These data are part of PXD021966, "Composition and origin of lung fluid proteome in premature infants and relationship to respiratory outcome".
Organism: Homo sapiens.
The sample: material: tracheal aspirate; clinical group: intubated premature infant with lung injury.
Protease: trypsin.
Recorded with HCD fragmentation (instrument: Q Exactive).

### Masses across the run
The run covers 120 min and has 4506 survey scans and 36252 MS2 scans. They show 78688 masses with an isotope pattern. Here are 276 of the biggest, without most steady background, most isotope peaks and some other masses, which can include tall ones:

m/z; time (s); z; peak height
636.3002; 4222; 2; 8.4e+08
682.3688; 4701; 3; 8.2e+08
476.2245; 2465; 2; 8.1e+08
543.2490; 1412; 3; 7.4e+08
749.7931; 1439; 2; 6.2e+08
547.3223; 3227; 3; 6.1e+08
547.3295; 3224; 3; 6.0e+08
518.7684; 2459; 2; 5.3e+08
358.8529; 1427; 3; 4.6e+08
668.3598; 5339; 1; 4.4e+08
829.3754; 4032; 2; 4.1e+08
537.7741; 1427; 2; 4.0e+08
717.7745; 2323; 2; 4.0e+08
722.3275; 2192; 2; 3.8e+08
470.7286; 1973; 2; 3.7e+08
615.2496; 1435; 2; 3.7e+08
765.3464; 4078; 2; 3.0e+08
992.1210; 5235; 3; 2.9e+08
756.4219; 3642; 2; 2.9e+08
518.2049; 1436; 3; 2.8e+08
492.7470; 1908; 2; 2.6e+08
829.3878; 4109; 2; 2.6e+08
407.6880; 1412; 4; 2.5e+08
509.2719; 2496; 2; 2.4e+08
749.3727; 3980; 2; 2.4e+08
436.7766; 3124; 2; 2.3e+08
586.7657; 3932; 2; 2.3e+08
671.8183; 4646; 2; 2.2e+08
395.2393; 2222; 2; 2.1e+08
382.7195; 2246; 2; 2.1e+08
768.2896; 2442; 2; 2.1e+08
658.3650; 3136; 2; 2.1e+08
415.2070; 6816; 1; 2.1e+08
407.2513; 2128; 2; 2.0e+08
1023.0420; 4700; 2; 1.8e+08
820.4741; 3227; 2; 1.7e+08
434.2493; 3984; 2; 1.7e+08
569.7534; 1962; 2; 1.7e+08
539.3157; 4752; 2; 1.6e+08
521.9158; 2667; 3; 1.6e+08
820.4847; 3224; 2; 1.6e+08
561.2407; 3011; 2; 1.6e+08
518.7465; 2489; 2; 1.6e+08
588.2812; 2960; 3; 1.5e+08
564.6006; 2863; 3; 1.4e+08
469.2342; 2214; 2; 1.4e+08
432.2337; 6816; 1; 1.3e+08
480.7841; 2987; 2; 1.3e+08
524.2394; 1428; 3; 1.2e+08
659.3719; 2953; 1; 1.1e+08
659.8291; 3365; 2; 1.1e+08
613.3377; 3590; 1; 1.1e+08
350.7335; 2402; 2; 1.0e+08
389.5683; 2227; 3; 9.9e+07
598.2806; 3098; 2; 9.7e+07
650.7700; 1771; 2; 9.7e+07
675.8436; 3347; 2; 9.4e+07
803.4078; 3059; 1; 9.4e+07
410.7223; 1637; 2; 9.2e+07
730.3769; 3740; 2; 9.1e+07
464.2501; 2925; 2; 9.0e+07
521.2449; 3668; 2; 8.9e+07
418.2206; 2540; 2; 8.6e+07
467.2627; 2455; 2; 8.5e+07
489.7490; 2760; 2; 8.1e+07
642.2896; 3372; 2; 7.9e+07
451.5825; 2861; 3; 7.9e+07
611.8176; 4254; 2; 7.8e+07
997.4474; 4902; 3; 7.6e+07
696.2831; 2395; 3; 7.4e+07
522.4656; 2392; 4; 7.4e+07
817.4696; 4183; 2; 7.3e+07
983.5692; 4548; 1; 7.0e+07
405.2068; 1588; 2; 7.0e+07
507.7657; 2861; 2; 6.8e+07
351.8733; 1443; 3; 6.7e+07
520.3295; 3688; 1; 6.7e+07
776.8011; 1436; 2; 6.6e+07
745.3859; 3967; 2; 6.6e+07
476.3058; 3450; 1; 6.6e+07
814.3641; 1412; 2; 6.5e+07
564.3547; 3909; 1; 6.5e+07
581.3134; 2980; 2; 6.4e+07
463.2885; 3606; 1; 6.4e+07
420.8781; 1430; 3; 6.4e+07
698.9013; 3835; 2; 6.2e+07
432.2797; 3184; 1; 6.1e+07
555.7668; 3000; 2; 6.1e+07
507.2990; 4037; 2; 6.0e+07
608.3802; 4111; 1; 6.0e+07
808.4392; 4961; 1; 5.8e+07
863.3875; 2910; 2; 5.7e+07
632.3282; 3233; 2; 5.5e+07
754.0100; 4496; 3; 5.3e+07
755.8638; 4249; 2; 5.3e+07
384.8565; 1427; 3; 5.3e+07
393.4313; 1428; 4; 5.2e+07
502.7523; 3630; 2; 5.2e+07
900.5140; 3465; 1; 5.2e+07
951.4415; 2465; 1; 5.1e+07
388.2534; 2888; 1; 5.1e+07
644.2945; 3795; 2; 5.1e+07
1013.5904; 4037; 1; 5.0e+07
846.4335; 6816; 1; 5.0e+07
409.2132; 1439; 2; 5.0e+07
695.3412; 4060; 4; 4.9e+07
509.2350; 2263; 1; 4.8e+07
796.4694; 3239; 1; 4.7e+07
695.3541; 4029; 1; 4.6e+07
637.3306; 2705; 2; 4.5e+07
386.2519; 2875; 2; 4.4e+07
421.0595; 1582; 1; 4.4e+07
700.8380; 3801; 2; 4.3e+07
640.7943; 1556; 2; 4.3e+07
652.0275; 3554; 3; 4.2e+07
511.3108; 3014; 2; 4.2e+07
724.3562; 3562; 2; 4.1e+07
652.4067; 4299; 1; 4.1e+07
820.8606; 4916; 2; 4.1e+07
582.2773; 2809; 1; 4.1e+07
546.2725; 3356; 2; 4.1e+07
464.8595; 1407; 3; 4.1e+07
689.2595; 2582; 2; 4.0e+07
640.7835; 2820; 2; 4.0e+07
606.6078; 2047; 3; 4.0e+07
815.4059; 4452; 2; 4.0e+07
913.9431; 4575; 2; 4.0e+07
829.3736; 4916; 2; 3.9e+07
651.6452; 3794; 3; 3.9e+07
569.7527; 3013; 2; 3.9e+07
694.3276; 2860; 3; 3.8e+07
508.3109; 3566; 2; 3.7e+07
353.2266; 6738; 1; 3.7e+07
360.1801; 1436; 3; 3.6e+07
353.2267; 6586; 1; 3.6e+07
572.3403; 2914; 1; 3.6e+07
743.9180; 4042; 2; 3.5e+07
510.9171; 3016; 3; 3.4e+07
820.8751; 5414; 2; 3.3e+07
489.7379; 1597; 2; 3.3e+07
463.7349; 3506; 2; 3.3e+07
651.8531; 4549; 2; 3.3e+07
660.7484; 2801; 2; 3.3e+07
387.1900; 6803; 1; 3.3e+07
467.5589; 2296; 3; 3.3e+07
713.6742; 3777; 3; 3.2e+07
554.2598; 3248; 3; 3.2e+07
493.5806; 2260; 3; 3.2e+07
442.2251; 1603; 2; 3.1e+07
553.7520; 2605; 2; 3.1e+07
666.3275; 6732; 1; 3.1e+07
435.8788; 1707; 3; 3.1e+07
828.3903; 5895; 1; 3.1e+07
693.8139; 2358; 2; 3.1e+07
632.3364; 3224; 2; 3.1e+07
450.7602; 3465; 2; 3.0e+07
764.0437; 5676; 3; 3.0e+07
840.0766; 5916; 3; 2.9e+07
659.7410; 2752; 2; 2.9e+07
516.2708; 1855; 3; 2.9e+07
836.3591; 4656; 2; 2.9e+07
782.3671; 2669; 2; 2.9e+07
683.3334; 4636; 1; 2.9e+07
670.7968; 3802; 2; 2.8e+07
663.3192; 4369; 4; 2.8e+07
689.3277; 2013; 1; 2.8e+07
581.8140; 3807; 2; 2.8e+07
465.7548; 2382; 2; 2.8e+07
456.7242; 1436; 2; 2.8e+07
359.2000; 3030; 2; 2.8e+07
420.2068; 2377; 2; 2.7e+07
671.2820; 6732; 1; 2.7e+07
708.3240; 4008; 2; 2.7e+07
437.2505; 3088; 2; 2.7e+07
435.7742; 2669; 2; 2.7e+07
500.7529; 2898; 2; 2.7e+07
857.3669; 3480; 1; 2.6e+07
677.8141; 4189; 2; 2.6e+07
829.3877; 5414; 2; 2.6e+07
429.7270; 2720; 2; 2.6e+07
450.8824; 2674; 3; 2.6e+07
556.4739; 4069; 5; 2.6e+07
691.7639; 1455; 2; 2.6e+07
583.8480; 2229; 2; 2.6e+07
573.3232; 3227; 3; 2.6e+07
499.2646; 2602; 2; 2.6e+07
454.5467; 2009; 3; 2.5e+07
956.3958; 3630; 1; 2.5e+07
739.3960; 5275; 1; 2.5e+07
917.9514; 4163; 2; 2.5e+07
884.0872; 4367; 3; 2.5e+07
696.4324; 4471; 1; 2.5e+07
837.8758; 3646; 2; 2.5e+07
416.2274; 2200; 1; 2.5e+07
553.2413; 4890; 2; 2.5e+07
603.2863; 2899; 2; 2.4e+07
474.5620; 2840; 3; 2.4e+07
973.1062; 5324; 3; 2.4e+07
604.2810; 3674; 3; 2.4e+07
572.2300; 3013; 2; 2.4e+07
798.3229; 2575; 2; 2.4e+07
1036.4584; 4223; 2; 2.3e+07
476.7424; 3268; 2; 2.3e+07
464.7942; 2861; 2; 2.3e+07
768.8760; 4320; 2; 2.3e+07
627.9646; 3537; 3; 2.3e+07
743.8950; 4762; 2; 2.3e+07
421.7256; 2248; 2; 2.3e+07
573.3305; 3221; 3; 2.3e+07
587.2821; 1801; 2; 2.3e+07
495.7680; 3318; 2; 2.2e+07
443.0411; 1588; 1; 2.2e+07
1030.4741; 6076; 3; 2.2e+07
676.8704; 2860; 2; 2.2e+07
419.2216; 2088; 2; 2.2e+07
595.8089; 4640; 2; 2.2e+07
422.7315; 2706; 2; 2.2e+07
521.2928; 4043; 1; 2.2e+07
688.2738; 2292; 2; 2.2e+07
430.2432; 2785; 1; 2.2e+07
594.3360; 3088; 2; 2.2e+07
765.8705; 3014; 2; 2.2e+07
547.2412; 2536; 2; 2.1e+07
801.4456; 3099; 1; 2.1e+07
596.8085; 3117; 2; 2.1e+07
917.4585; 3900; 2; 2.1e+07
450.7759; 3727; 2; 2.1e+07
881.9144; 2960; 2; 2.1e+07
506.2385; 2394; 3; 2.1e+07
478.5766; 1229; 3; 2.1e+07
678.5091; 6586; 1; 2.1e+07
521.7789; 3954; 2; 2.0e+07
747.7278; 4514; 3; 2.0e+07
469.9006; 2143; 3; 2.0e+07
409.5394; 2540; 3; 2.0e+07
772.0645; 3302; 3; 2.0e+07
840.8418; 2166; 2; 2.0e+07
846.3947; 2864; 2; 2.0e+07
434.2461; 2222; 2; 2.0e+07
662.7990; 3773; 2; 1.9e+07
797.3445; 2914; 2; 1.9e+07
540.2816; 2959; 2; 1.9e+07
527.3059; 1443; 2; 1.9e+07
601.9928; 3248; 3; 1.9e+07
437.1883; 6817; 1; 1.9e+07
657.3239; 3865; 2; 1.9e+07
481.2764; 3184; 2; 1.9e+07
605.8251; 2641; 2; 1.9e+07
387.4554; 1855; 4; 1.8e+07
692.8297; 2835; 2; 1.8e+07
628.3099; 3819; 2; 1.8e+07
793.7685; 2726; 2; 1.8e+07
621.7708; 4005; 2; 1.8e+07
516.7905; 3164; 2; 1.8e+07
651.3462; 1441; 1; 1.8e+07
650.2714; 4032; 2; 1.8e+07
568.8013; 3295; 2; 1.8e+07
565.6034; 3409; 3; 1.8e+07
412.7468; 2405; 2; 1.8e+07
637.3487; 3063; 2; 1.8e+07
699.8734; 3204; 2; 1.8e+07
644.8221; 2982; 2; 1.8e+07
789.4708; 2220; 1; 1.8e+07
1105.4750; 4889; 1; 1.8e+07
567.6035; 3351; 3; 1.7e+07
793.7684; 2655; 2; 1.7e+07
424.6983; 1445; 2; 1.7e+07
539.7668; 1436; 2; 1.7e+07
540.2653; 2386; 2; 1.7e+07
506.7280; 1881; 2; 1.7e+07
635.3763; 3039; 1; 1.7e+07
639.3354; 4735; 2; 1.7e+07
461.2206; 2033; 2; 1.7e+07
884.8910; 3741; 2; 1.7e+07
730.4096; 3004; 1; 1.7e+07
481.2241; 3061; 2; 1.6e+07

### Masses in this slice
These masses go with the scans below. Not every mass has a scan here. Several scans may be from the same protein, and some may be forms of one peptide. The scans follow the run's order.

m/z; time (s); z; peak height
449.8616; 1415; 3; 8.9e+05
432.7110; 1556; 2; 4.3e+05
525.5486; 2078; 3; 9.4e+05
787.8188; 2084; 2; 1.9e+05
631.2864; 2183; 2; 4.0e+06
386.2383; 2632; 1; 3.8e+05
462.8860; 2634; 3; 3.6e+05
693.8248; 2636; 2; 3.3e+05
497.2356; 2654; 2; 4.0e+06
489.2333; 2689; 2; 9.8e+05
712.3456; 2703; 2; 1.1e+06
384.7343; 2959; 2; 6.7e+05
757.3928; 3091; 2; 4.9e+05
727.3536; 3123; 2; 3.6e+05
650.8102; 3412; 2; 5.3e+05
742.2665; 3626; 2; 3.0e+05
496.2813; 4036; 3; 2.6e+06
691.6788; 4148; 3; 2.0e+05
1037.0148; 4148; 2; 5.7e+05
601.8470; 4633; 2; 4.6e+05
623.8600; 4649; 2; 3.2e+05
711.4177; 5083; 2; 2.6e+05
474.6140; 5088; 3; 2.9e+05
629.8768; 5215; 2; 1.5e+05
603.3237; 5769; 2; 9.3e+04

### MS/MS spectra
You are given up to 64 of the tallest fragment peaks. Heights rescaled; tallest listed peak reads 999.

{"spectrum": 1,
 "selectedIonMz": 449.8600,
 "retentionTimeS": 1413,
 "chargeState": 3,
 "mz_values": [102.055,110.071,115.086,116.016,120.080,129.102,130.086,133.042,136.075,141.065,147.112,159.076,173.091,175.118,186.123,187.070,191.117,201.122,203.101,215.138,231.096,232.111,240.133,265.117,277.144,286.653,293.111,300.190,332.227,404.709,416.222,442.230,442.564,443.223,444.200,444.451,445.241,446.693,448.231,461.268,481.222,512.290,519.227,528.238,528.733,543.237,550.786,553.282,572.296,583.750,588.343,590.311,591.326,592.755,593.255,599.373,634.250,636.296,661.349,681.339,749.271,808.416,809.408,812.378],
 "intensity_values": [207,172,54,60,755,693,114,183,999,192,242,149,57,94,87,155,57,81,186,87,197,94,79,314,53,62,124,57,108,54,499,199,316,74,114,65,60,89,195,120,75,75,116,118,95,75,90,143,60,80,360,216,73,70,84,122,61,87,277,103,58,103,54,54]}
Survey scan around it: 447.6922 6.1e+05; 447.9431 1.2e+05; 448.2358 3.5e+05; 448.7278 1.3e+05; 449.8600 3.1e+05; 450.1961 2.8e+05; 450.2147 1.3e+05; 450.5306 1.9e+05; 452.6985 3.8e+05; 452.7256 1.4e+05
Peak labels:
| m/z | ion |
|---|---|
| 175.118 | y1 |
| 416.222 | y4 |
| 553.282 | y5 |
| 277.144 | y5^2+ |
| 681.339 | y6 |
| 812.378 | y7 |
| 528.238 | y9^2+ |
| 592.755 | y10^2+ |
| 293.111 | b2 |
| 519.227 | y9-H2O^2+ |
| 583.750 | y10-H2O^2+ |
| 265.117 | a2 |
| 102.055 | imm(E) |
| 110.071 | imm(H) |
| 136.075 | imm(Y) |
| 593.255 | y10^2+ isotope |
Candidates:
#1 YEENMQHPGSR 99%

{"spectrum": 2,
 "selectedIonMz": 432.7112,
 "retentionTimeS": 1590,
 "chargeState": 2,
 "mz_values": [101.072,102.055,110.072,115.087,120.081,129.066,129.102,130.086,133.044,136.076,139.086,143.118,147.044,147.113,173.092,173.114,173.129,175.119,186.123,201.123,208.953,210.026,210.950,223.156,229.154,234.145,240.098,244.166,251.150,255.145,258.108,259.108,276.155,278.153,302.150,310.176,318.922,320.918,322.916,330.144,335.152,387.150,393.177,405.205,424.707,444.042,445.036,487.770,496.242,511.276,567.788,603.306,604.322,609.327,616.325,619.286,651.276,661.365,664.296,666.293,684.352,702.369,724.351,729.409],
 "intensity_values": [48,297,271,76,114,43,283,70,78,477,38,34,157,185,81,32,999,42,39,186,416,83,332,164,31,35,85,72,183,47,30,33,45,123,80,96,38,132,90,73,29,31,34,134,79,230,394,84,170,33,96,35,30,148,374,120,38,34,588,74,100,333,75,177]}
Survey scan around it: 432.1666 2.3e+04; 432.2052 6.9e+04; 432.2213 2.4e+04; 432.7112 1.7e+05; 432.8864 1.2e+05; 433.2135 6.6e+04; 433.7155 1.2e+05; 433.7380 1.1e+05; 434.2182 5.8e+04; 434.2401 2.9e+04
Peak labels: no assignments
Candidates: unidentified

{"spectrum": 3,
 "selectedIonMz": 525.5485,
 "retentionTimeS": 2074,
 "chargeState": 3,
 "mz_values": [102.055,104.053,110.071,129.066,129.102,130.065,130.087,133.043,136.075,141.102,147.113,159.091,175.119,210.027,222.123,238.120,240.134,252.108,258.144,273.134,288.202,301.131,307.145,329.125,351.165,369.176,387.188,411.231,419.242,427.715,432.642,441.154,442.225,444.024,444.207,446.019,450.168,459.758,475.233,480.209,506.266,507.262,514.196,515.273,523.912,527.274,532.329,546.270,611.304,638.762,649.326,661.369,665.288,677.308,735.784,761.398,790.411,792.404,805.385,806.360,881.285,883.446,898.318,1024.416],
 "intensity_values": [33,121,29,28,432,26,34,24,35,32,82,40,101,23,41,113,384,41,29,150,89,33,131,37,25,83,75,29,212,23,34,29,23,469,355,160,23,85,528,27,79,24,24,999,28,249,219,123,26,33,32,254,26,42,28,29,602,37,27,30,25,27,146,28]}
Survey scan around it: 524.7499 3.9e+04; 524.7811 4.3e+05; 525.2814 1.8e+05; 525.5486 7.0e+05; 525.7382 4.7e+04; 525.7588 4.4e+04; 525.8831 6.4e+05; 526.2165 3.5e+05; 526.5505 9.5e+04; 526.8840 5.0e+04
Peak labels:
| m/z | ion |
|---|---|
| 147.113 | y1 |
| 307.145 | y2 |
| 475.233 | y4 |
| 238.120 | y4^2+ |
| 546.270 | y5 |
| 677.308 | y6 |
| 806.360 | y7 |
| 301.131 | b2 |
| 898.318 | b7 |
| 129.102 | y1-H2O |
| 130.087 | y1-NH3 |
| 881.285 | b7-NH3 |
| 441.154 | b7-NH3^2+ |
| 273.134 | a2 |
| 240.134 | int(APA) |
| 329.125 | int(PAC[+57.0215]) |
| 102.055 | imm(E) |
| 104.053 | imm(M) |
| 110.071 | imm(H) |
| 133.043 | imm(C(cam)) |
| 159.091 | imm(W) |
Candidates:
#1 NWNHC[+57.0215]GEMAPAC[+57.0215]K 99%

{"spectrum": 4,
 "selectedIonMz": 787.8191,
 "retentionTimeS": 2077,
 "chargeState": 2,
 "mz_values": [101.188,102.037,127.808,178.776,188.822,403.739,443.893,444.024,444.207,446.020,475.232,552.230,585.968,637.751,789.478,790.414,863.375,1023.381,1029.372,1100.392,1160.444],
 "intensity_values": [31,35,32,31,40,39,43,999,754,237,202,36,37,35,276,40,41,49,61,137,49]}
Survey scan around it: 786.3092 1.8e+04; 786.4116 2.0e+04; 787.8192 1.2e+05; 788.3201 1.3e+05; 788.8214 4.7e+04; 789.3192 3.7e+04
Peak labels:
| m/z | ion |
|---|---|
| 475.232 | y4 |
| 863.375 | y8 |
| 1160.444 | y10 |
| 637.751 | y11^2+ |
| 552.230 | b4 |
| 1029.372 | b8 |
| 1100.392 | b9 |
Candidates:
#1 NWNHC[+57.0215]GEMAPAC[+57.0215]K 99%

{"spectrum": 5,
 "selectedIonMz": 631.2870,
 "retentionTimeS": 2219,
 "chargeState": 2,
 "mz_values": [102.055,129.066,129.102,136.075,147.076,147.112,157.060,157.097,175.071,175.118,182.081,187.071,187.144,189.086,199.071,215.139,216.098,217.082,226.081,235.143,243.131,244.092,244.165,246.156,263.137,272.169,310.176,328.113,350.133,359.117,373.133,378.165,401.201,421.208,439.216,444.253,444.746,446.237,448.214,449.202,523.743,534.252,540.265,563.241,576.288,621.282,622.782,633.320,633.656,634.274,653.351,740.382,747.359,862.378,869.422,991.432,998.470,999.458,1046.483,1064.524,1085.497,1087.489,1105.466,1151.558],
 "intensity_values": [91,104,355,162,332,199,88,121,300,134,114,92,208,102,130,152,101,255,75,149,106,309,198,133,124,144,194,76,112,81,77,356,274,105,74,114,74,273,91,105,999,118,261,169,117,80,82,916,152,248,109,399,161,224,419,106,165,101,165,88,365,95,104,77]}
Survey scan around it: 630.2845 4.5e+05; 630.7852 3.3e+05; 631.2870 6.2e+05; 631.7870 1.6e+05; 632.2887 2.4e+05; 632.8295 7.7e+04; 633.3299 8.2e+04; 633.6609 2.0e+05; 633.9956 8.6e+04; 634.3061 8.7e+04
Peak labels:
| m/z | ion |
|---|---|
| 175.118 | y1 |
| 246.156 | y2 |
| 448.214 | y4 |
| 563.241 | y5 |
| 634.274 | y6 |
| 747.359 | y7 |
| 862.378 | y8 |
| 991.432 | y9 |
| 1105.466 | y10 |
| 157.097 | b2 |
| 129.102 | a2 |
| 102.055 | imm(E) |
Candidates:
#1 GVNEDLADSDAR 99%

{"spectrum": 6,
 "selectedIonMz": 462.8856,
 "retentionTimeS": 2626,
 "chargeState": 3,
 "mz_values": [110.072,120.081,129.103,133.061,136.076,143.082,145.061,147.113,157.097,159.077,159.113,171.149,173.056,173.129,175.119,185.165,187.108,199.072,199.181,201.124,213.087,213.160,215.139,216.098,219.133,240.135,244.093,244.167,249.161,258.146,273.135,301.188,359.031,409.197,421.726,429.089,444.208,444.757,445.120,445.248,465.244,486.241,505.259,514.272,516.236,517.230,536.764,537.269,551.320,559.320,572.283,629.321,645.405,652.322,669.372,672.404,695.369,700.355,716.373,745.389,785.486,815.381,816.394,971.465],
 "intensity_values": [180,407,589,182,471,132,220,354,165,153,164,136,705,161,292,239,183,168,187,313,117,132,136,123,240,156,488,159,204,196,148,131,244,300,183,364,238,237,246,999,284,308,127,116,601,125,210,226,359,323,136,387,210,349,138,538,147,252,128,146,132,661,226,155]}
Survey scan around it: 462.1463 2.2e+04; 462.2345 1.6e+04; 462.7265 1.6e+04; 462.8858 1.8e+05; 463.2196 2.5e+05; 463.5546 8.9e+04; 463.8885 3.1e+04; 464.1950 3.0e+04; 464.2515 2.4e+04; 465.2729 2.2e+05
Peak labels:
| m/z | ion |
|---|---|
| 175.119 | y1 |
| 516.236 | y4 |
| 629.321 | y5 |
| 700.355 | y6 |
| 815.381 | y7 |
| 971.465 | y9 |
| 486.241 | y9^2+ |
| 536.764 | y10^2+ |
| 572.283 | y11^2+ |
| 173.056 | b2 |
| 244.093 | b3 |
| 145.061 | a2 |
| 216.098 | a3 |
| 240.135 | int(TGV-H2O) |
| 258.146 | int(TGV) |
| 110.072 | imm(H) |
| 537.269 | y10^2+ isotope |
Candidates:
#1 DGAATGVDAICTHR 99%

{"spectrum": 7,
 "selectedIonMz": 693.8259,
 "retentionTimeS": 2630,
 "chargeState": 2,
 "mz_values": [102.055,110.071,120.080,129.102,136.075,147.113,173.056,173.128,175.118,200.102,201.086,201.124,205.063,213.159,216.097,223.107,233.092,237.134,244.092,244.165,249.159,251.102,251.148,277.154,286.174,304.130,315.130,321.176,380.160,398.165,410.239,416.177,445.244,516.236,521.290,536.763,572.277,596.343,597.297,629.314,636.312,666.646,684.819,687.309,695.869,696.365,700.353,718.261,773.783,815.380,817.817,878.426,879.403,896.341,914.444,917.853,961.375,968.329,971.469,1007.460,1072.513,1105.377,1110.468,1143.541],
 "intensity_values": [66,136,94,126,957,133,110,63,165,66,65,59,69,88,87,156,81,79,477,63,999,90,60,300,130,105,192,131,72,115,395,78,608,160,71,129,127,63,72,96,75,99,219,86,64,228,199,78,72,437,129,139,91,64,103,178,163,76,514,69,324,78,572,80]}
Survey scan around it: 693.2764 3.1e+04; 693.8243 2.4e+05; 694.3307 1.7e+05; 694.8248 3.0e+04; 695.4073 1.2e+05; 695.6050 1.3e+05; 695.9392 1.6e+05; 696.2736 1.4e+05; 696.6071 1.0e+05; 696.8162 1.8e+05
The same neutral mass as scan 6, at another charge and at about the same time. Shared peaks include scan 6's b3, y1, y4, y5, y6, y7, y9 and y10^2+.
Peak labels:
| m/z | ion |
|---|---|
| 175.118 | y1 |
| 516.236 | y4 |
| 629.314 | y5 |
| 700.353 | y6 |
| 815.380 | y7 |
| 914.444 | y8 |
| 971.469 | y9 |
| 1072.513 | y10 |
| 536.763 | y10^2+ |
| 1143.541 | y11 |
| 636.312 | y13^2+ |
| 173.056 | b2 |
| 244.092 | b3 |
| 315.130 | b4 |
| 416.177 | b5 |
| 398.165 | b5-H2O |
| 216.097 | a3 |
| 684.819 | p-H2O^2+ |
| 200.102 | int(GAA) |
| 110.071 | imm(H) |
Candidates:
#1 DGAATGVDAICTHR 99%

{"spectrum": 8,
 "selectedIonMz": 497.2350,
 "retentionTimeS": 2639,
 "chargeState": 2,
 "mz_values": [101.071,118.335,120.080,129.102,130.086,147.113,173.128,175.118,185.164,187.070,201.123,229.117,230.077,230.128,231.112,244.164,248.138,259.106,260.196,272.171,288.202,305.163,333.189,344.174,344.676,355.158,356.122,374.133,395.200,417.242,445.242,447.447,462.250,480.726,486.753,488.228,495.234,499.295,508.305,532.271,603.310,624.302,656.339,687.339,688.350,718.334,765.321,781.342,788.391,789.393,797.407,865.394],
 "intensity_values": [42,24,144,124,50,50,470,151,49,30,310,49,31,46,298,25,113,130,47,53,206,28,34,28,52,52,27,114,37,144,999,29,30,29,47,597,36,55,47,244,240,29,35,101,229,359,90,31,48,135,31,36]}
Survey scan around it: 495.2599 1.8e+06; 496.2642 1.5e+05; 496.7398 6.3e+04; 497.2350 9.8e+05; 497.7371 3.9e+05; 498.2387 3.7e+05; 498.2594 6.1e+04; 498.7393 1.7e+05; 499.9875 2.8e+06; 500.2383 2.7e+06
Peak labels:
| m/z | ion |
|---|---|
| 175.118 | y1 |
| 288.202 | y2 |
| 417.242 | y3 |
| 532.271 | y4 |
| 603.310 | y5 |
| 718.334 | y6 |
| 865.394 | y7 |
| 259.106 | b2-NH3 |
| 374.133 | b3-NH3 |
| 101.071 | a1 |
| 248.138 | a2 |
| 488.228 | p-H2O^2+ |
| 120.080 | imm(F) |
Candidates:
#1 QFDADELR 99%

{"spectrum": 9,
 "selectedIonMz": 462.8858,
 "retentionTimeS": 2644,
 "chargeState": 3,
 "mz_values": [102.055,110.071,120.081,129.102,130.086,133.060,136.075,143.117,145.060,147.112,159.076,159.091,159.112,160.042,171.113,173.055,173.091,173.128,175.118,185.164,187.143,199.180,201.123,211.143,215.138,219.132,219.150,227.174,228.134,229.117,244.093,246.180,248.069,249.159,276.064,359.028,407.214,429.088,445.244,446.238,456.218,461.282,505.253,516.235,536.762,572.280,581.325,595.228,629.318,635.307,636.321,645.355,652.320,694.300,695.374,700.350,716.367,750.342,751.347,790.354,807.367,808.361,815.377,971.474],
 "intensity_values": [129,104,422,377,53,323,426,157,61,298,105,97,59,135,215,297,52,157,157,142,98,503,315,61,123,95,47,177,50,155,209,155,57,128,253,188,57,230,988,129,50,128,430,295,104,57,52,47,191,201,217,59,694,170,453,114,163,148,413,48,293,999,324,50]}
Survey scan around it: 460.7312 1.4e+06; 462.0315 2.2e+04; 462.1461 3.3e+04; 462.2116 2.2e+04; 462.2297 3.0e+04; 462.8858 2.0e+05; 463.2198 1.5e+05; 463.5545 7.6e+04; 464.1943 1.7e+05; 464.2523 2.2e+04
The same precursor as scan 6 and at about the same time. Recurring here: that scan's y1, y4, y5, y6, y7, y9, y10^2+ and y11^2+.
Peak labels:
| m/z | ion |
|---|---|
| 175.118 | y1 |
| 516.235 | y4 |
| 629.318 | y5 |
| 700.350 | y6 |
| 815.377 | y7 |
| 971.474 | y9 |
| 536.762 | y10^2+ |
| 572.280 | y11^2+ |
| 636.321 | y13^2+ |
| 173.055 | b2 |
| 244.093 | b3 |
| 145.060 | a2 |
| 110.071 | imm(H) |
Candidates:
#1 DGAATGVDAICTHR 99%

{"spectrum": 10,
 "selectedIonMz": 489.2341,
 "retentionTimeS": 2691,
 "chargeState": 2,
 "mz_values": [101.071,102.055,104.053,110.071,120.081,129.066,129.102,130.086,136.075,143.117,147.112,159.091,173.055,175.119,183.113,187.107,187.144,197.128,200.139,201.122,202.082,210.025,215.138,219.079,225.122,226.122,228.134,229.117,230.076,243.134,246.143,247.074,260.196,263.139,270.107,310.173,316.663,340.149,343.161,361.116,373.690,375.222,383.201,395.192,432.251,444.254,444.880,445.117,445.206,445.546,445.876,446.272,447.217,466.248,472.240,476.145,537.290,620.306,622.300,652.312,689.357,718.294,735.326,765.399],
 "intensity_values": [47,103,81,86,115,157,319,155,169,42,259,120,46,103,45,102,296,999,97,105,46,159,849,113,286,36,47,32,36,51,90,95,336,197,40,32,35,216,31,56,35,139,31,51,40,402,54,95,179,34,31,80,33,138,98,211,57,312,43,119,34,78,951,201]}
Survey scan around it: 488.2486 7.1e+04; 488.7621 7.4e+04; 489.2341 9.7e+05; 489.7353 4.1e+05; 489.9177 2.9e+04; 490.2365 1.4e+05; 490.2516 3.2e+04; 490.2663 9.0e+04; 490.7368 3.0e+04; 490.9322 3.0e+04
Peak labels:
| m/z | ion |
|---|---|
| 147.112 | y1 |
| 260.196 | y2 |
| 375.222 | y3 |
| 620.306 | y5 |
| 735.326 | y6 |
| 243.134 | b2 |
| 129.102 | y1-H2O |
| 130.086 | y1-NH3 |
| 472.240 | y4-NH3 |
| 225.122 | b2-H2O |
| 340.149 | b3-H2O |
| 102.055 | a1 |
| 215.138 | a2 |
| 201.122 | int(ID-CO) |
| 202.082 | int(ND-CO) |
| 219.079 | int(DM-CO) |
| 229.117 | int(ID) |
| 230.076 | int(ND) |
| 247.074 | int(DM) |
| 343.161 | int(NDI) |
| 361.116 | int(DMN) |
| 476.145 | int(DMND) |
| 104.053 | imm(M) |
Candidates:
#1 EIDMNDIK 99%

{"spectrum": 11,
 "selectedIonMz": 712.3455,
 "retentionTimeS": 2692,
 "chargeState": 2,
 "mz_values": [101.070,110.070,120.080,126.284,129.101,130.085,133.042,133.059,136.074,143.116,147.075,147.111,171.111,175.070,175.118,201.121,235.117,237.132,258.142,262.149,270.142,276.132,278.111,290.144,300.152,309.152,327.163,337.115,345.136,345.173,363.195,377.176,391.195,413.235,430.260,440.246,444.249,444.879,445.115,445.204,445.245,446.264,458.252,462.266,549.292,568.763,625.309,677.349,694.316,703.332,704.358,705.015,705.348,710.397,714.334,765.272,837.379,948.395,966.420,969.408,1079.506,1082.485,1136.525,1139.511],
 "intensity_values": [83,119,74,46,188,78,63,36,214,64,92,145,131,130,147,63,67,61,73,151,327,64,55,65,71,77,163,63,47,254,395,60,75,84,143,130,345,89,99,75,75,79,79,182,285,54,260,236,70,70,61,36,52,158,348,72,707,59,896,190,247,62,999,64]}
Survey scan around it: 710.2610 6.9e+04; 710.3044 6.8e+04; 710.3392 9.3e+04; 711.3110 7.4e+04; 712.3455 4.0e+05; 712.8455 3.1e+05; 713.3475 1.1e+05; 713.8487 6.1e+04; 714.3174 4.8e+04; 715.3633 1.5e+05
Peak labels:
| m/z | ion |
|---|---|
| 175.118 | y1 |
| 262.149 | y2 |
| 363.195 | y3 |
| 462.266 | y4 |
| 549.292 | y5 |
| 677.349 | y6 |
| 837.379 | y7 |
| 966.420 | y8 |
| 1079.506 | y9 |
| 1136.525 | y10 |
| 568.763 | y10^2+ |
| 625.309 | y11^2+ |
| 175.070 | b2 |
| 345.173 | b4 |
| 458.252 | b5 |
| 444.249 | y4-H2O |
| 270.142 | b3-H2O |
| 327.163 | b4-H2O |
| 440.246 | b5-H2O |
| 147.075 | a2 |
| 430.260 | a5 |
| 703.332 | p-H2O^2+ |
| 143.116 | int(IG-CO) |
| 171.111 | int(IG) |
| 201.121 | int(SI) |
| 258.142 | int(SIG) |
| 300.152 | int(GLE) |
| 413.235 | int(IGLE) |
| 101.070 | imm(Q) |
| 133.042 | imm(C(cam)) |
Candidates:
#1 SSIGLEC[+57.0215]QSVTSR 99%

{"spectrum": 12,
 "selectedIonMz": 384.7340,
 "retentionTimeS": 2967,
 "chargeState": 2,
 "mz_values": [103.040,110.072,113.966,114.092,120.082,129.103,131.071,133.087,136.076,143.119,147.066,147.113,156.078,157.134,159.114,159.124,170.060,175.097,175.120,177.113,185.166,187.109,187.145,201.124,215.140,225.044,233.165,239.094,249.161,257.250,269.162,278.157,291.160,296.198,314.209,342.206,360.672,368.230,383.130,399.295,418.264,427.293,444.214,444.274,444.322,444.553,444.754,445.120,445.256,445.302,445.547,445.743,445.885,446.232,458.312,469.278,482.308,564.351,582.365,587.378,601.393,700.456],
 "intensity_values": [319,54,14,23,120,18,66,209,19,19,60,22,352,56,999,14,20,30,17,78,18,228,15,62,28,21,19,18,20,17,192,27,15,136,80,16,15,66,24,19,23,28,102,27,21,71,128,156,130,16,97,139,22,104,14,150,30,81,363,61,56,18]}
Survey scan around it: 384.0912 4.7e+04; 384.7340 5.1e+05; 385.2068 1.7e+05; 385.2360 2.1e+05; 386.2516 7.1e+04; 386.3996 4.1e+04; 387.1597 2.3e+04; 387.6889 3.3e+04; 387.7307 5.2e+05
Peak labels:
| m/z | ion |
|---|---|
| 147.113 | y1 |
| 469.278 | y4 |
| 582.365 | y5 |
| 187.109 | b2 |
| 129.103 | y1-H2O |
| 159.114 | a2 |
Candidates:
#1 VSLQPPK 65%

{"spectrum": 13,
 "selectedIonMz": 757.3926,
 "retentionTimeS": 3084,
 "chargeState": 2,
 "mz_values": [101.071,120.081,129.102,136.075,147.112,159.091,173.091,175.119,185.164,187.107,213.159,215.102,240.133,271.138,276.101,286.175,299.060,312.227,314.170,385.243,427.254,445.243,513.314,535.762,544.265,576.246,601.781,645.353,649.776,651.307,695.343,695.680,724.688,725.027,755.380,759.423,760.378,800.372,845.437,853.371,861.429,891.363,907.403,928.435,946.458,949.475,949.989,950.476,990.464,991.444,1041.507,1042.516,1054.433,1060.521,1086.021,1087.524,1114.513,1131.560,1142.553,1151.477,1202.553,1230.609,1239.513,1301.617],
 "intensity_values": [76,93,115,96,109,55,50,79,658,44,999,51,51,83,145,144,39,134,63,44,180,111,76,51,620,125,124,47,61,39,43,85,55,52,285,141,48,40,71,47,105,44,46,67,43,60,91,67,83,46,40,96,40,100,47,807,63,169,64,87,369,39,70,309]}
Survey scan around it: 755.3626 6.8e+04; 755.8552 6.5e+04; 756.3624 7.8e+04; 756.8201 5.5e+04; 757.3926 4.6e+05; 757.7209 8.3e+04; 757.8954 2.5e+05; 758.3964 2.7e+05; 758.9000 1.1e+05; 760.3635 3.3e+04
Peak labels:
| m/z | ion |
|---|---|
| 147.112 | y1 |
| 645.353 | y5 |
| 760.378 | y6 |
| 861.429 | y7 |
| 990.464 | y8 |
| 1087.524 | y9 |
| 544.265 | y9^2+ |
| 1202.553 | y10 |
| 601.781 | y10^2+ |
| 1301.617 | y11 |
| 651.307 | y11^2+ |
| 213.159 | b2 |
| 312.227 | b3 |
| 427.254 | b4 |
| 129.102 | y1-H2O |
| 185.164 | a2 |
| 187.107 | int(VD-CO) |
| 215.102 | int(VD) |
| 314.170 | int(VVD) |
| 101.071 | imm(Q) |
Candidates:
#1 LVVDPETDEQLQK 99%

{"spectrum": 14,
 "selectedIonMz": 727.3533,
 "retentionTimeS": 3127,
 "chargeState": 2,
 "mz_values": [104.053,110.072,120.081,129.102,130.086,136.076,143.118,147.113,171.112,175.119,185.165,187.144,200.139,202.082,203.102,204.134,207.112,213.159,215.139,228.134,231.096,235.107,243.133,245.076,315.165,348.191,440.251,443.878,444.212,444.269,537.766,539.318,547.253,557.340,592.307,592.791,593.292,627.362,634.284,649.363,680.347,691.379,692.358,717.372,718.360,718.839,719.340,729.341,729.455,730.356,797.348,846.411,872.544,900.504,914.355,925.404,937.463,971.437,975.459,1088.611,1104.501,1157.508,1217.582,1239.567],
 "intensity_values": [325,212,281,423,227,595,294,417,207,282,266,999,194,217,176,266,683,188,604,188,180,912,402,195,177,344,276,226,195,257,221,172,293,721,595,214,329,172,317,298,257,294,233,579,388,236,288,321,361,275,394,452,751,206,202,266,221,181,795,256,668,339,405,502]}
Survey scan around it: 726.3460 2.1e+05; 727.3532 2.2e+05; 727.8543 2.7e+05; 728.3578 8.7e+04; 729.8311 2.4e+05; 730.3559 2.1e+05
Peak labels:
| m/z | ion |
|---|---|
| 147.113 | y1 |
| 204.134 | y2 |
| 547.253 | y5 |
| 634.284 | y6 |
| 797.348 | y7 |
| 925.404 | y8 |
| 1239.567 | y11 |
| 215.139 | b2 |
| 129.102 | y1-H2O |
| 130.086 | y1-NH3 |
| 187.144 | a2 |
| 718.839 | p-NH3^2+ |
| 315.165 | int(ISN) |
| 104.053 | imm(M) |
| 136.076 | imm(Y) |
| 719.340 | p-NH3^2+ isotope |
Candidates:
#1 TISNLQYSPDMGK 99%

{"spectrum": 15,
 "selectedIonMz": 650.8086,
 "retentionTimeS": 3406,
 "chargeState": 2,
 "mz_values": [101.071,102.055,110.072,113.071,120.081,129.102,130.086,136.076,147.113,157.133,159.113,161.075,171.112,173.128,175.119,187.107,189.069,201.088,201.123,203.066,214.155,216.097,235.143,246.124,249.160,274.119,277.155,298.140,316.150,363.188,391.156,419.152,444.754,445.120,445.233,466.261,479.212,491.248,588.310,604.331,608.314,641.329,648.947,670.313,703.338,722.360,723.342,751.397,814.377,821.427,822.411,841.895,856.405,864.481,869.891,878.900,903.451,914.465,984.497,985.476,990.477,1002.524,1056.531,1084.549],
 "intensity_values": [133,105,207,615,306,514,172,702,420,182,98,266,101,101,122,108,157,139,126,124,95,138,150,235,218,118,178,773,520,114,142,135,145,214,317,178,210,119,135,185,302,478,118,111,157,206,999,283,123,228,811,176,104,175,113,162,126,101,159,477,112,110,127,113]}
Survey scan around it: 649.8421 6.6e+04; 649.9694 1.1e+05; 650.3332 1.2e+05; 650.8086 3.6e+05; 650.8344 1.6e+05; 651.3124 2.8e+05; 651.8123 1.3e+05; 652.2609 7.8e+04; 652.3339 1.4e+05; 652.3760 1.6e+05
Peak labels:
| m/z | ion |
|---|---|
| 175.119 | y1 |
| 608.314 | y5 |
| 723.342 | y6 |
| 822.411 | y7 |
| 985.476 | y8 |
| 203.066 | b2 |
| 316.150 | b3 |
| 479.212 | b4 |
| 298.140 | b3-H2O |
| 491.248 | int(LYVN[+0.9840]) |
| 101.071 | imm(Q) |
| 120.081 | imm(F) |
| 136.076 | imm(Y) |
Candidates:
#1 DSLYVN[+0.9840]GFTQR 98%

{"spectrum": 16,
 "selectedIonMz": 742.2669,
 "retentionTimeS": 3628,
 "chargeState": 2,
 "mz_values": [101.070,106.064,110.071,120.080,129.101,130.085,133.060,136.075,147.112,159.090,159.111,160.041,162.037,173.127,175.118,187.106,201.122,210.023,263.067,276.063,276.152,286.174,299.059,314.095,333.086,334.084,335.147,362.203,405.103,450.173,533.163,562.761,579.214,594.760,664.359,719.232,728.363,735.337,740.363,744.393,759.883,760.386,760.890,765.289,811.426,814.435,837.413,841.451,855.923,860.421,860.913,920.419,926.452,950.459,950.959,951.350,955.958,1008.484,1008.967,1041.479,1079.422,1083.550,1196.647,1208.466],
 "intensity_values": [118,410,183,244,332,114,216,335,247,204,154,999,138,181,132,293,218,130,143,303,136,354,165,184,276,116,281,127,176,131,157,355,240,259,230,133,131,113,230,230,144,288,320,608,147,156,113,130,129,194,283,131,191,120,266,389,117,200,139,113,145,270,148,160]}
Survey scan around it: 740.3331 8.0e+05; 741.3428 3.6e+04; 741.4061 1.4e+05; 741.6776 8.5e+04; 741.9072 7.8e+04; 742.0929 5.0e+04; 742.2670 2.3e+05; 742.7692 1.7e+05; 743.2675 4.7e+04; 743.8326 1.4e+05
Peak labels:
| m/z | ion |
|---|---|
| 175.118 | y1 |
| 335.147 | y2 |
| 450.173 | y3 |
| 579.214 | y4 |
| 765.289 | y5 |
| 1079.422 | y7 |
| 1208.466 | y8 |
| 276.063 | b2 |
| 405.103 | b3 |
| 533.163 | b4 |
| 719.232 | b5 |
| 101.070 | imm(Q) |
| 159.090 | imm(W) |
Candidates:
#1 DC[+57.0215]EQWWEDC[+57.0215]R 99%

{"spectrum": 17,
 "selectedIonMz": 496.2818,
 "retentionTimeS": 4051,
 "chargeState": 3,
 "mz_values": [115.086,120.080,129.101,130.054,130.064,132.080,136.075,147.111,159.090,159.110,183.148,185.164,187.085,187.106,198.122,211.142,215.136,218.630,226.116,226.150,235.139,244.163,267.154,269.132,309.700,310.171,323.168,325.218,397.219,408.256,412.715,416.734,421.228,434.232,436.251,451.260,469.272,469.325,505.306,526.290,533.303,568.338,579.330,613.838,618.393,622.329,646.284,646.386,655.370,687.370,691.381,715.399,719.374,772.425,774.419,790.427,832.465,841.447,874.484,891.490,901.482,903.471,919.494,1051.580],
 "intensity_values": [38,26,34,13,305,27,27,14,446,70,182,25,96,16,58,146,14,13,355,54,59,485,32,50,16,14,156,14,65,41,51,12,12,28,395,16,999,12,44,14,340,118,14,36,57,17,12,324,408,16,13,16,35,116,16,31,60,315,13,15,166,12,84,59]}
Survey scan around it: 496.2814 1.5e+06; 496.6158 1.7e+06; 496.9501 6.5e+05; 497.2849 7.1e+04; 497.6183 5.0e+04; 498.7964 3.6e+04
Peak labels:
| m/z | ion |
|---|---|
| 147.111 | y1 |
| 159.110 | y3^2+ |
| 533.303 | y5 |
| 267.154 | y5^2+ |
| 646.386 | y6 |
| 687.370 | y13^2+ |
| 211.142 | b2 |
| 841.447 | b8 |
| 421.228 | b8^2+ |
| 412.715 | b8-NH3^2+ |
| 183.148 | a2 |
Candidates:
#1 IPGESTQKLSEVAK 75%

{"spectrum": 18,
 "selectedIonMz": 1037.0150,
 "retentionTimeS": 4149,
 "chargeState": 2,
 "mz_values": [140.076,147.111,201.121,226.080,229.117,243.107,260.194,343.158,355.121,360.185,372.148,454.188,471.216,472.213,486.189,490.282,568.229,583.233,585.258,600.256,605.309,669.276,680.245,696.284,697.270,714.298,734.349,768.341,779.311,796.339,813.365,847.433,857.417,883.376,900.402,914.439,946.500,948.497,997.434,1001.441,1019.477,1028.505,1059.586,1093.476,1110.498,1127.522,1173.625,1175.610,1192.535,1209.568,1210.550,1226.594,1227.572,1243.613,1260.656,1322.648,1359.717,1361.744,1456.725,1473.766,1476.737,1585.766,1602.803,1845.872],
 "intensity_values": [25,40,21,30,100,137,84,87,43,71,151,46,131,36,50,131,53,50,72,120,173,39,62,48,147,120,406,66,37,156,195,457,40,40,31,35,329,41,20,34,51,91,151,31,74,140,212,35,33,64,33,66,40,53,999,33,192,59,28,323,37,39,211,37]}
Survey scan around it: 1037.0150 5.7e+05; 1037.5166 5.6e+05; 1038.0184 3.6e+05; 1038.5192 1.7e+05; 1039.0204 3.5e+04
Peak labels:
| m/z | ion |
|---|---|
| 147.111 | y1 |
| 260.194 | y2 |
| 490.282 | y4 |
| 605.309 | y5 |
| 734.349 | y6 |
| 847.433 | y7 |
| 946.500 | y8 |
| 1059.586 | y9 |
| 1173.625 | y10 |
| 1260.656 | y11 |
| 1359.717 | y12 |
| 1473.766 | y13 |
| 1602.803 | y14 |
| 229.117 | b2 |
| 343.158 | b3 |
| 471.216 | b4 |
| 600.256 | b5 |
| 714.298 | b6 |
| 813.365 | b7 |
| 900.402 | b8 |
| 1127.522 | b10 |
| 1226.594 | b11 |
| 1585.766 | y14-NH3 |
| 857.417 | y15-NH3^2+ |
| 914.439 | y16-NH3^2+ |
| 454.188 | b4-NH3 |
| 583.233 | b5-NH3 |
| 696.284 | b6-H2O |
| 697.270 | b6-NH3 |
| 796.339 | b7-NH3 |
| 883.376 | b8-NH3 |
| 1110.498 | b10-NH3 |
| 1209.568 | b11-NH3 |
| 1322.648 | b12-NH3 |
| 201.121 | a2 |
| 1028.505 | p-NH3^2+ |
| 243.107 | int(NQ) |
| 372.148 | int(ENQ) |
| 486.189 | int(NQEN) |
Candidates:
#1 VENQENVSNLVIEDTELK 99%

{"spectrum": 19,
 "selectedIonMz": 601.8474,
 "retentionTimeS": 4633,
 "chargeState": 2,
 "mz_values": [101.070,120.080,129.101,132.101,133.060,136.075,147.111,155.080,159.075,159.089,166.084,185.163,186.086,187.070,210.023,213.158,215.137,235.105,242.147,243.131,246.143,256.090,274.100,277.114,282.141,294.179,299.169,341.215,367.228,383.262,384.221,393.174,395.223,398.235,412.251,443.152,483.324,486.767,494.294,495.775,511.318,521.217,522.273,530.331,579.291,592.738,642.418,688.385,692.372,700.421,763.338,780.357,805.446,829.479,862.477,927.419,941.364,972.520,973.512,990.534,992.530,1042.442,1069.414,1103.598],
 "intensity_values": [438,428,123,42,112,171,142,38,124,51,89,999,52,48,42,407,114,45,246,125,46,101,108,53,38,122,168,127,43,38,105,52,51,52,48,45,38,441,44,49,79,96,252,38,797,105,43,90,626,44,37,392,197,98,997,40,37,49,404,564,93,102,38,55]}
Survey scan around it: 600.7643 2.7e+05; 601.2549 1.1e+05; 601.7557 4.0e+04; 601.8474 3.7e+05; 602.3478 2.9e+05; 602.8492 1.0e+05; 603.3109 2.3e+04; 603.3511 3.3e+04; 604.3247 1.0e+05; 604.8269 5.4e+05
Peak labels:
| m/z | ion |
|---|---|
| 147.111 | y1 |
| 294.179 | y2 |
| 522.273 | y4 |
| 579.291 | y5 |
| 692.372 | y6 |
| 862.477 | y8 |
| 990.534 | y9 |
| 495.775 | y9^2+ |
| 213.158 | b2 |
| 341.215 | b3 |
| 398.235 | b4 |
| 511.318 | b5 |
| 129.101 | y1-H2O |
| 973.512 | y9-NH3 |
| 494.294 | b5-NH3 |
| 185.163 | a2 |
| 483.324 | a5 |
| 155.080 | int(GP) |
| 186.086 | int(QG) |
| 242.147 | int(LQ) |
| 299.169 | int(LQG) |
| 412.251 | int(LQGL) |
| 101.070 | imm(Q) |
| 120.080 | imm(F) |
Candidates:
#1 VLQGLLGPMFK 99%

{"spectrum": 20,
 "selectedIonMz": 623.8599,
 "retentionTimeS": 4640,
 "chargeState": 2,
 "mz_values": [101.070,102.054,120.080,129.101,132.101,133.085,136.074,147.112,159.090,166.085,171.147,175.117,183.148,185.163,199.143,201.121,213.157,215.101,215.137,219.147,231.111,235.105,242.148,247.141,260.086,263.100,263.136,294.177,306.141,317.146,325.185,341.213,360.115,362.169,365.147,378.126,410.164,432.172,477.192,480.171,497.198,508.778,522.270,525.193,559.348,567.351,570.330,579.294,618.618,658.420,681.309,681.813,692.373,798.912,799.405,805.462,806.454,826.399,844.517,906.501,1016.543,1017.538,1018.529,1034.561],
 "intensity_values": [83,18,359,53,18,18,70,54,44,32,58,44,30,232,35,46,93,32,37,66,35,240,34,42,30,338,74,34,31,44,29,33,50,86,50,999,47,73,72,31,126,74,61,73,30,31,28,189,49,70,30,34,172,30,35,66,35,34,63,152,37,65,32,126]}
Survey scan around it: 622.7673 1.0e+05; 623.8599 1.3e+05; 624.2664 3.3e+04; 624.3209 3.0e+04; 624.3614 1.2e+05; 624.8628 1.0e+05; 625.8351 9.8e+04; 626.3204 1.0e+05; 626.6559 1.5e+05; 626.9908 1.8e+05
Peak labels:
| m/z | ion |
|---|---|
| 147.112 | y1 |
| 294.177 | y2 |
| 522.270 | y4 |
| 579.294 | y5 |
| 692.373 | y6 |
| 805.462 | y7 |
| 906.501 | y8 |
| 1034.561 | y9 |
| 213.157 | b2 |
| 341.213 | b3 |
| 129.101 | y1-H2O |
| 1016.543 | y9-H2O |
| 1017.538 | y9-NH3 |
| 508.778 | y9-H2O^2+ |
| 185.163 | a2 |
| 101.070 | imm(Q) |
| 120.080 | imm(F) |
Candidates:
#1 VLQTLLGPMFK 99%

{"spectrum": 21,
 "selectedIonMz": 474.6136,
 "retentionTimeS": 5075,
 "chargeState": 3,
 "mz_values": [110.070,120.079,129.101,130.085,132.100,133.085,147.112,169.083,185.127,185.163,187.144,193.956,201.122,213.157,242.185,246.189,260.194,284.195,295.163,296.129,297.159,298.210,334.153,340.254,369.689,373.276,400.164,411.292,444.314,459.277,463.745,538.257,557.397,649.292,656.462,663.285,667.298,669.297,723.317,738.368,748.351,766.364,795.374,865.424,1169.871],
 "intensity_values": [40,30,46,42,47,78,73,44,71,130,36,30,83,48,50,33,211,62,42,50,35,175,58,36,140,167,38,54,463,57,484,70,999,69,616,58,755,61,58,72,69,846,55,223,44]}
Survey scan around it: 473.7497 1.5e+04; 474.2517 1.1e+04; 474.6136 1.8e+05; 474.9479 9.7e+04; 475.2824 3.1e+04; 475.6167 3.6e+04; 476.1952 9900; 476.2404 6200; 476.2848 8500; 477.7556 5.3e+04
Peak labels:
| m/z | ion |
|---|---|
| 147.112 | y1 |
| 260.194 | y2 |
| 373.276 | y3 |
| 187.144 | y3^2+ |
| 444.314 | y4 |
| 557.397 | y5 |
| 656.462 | y6 |
| 296.129 | b3 |
| 538.257 | b5 |
| 667.298 | b6 |
| 334.153 | b6^2+ |
| 766.364 | b7 |
| 865.424 | b8 |
| 129.101 | y1-H2O |
| 130.085 | y1-NH3 |
| 242.185 | y2-H2O |
| 649.292 | b6-H2O |
| 748.351 | b7-H2O |
| 738.368 | a7 |
| 185.127 | int(LA) |
| 185.163 | int(VL-CO) |
| 213.157 | int(VL) |
| 284.195 | int(VLA) |
| 298.210 | int(LAL) |
| 411.292 | int(LALL) |
| 110.070 | imm(H) |
Candidates:
#1 TGHLEEVVLALLK 99%

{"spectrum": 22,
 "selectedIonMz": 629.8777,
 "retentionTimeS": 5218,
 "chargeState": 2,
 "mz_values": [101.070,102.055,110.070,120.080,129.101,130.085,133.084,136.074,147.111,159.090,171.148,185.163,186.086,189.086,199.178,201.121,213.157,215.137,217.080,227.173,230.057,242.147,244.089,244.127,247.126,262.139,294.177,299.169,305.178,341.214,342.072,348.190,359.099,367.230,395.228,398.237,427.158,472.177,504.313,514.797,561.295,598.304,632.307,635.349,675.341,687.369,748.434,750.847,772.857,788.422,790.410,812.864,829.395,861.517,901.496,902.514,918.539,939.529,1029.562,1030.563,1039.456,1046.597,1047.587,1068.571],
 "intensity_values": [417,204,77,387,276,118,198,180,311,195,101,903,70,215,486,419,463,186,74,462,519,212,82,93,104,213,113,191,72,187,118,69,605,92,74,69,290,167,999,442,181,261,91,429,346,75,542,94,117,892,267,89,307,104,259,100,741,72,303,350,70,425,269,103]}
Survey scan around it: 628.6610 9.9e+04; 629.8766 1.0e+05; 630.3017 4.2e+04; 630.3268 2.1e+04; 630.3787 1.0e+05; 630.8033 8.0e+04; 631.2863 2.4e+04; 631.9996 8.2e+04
Peak labels:
| m/z | ion |
|---|---|
| 147.111 | y1 |
| 294.177 | y2 |
| 504.313 | y4 |
| 635.349 | y5 |
| 748.434 | y6 |
| 861.517 | y7 |
| 918.539 | y8 |
| 1046.597 | y9 |
| 213.157 | b2 |
| 341.214 | b3 |
| 398.237 | b4 |
| 129.101 | y1-H2O |
| 130.085 | y1-NH3 |
| 1029.562 | y9-NH3 |
| 185.163 | a2 |
| 299.169 | int(LQG) |
| 101.070 | imm(Q) |
| 120.080 | imm(F) |
| 1030.563 | y9-NH3 isotope |
Candidates:
#1 VLQGLLMPLFK 99%

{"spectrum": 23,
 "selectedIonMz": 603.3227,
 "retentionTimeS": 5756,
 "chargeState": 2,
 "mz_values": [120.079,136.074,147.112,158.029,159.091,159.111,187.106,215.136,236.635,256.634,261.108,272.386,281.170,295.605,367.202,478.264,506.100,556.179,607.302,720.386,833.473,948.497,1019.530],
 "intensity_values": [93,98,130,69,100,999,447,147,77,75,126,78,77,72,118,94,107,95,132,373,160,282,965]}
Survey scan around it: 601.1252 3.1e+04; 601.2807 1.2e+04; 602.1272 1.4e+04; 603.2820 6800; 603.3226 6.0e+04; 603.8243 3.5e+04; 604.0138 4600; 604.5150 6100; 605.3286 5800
Peak labels:
| m/z | ion |
|---|---|
| 147.112 | y1 |
| 478.264 | y4 |
| 607.302 | y5 |
| 720.386 | y6 |
| 833.473 | y7 |
| 948.497 | y8 |
| 1019.530 | y9 |
| 187.106 | b2 |
| 159.111 | a2 |
Candidates:
#1 SVADLIESMLK 99%

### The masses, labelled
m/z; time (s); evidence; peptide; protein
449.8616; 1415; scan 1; YEENMQHPGSR; MUC16
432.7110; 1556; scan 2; unknown; -
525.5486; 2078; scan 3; NWNHC[+57.0215]GEMAPAC[+57.0215]K; FOLR1
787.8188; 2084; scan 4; NWNHC[+57.0215]GEMAPAC[+57.0215]K; FOLR1
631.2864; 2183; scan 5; GVNEDLADSDAR; ANXA1
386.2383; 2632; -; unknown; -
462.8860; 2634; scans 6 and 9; DGAATGVDAICTHR; MUC16
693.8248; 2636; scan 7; DGAATGVDAICTHR; MUC16
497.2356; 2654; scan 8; QFDADELR; ANXA1
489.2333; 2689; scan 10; EIDMNDIK; ANXA1
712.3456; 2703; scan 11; SSIGLEC[+57.0215]QSVTSR; RETN
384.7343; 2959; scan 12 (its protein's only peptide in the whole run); VSLQPPK (uncertain); DZIP1L, if the peptide is right (rests on one peptide)
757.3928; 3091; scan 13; LVVDPETDEQLQK; NHERF1
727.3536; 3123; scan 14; TISNLQYSPDMGK; MUC16
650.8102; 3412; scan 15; DSLYVN[+0.9840]GFTQR; MUC16
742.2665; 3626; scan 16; DC[+57.0215]EQWWEDC[+57.0215]R; FOLR1
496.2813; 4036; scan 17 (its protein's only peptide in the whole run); IPGESTQKLSEVAK (uncertain); NIT2, if the peptide is right (rests on one peptide)
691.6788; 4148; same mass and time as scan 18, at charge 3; VENQENVSNLVIEDTELK; CAP1
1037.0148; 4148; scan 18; VENQENVSNLVIEDTELK; CAP1
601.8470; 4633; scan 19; VLQGLLGPMFK; MUC16
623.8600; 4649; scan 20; VLQTLLGPMFK; MUC16
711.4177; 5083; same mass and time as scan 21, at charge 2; TGHLEEVVLALLK; ANXA1
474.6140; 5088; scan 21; TGHLEEVVLALLK; ANXA1
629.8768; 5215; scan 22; VLQGLLMPLFK; MUC16
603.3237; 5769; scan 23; SVADLIESMLK; LDHB

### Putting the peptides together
- Scans 1, 6, 7, 9, 14, 15, 19, 20 and 22: 7 peptides of Mucin-16 (MUC16, Q8WXI7). These scans cover residues 12292-12305, 12575-12585, 12886-12896, 13277-13287, 13354-13364, 13648-13658 and 14082-14094 of its 14507 residues.
- Scans 3, 4 and 16: 2 peptides of Folate receptor alpha (FOLR1, P15328). These scans cover residues 85-97 and 138-147 of its 257 residues.
- Scans 5, 8, 10 and 21: 4 peptides of Annexin A1 (ANXA1, P04083). These scans cover residues 101-113, 117-124, 193-204 and 305-312 of its 346 residues.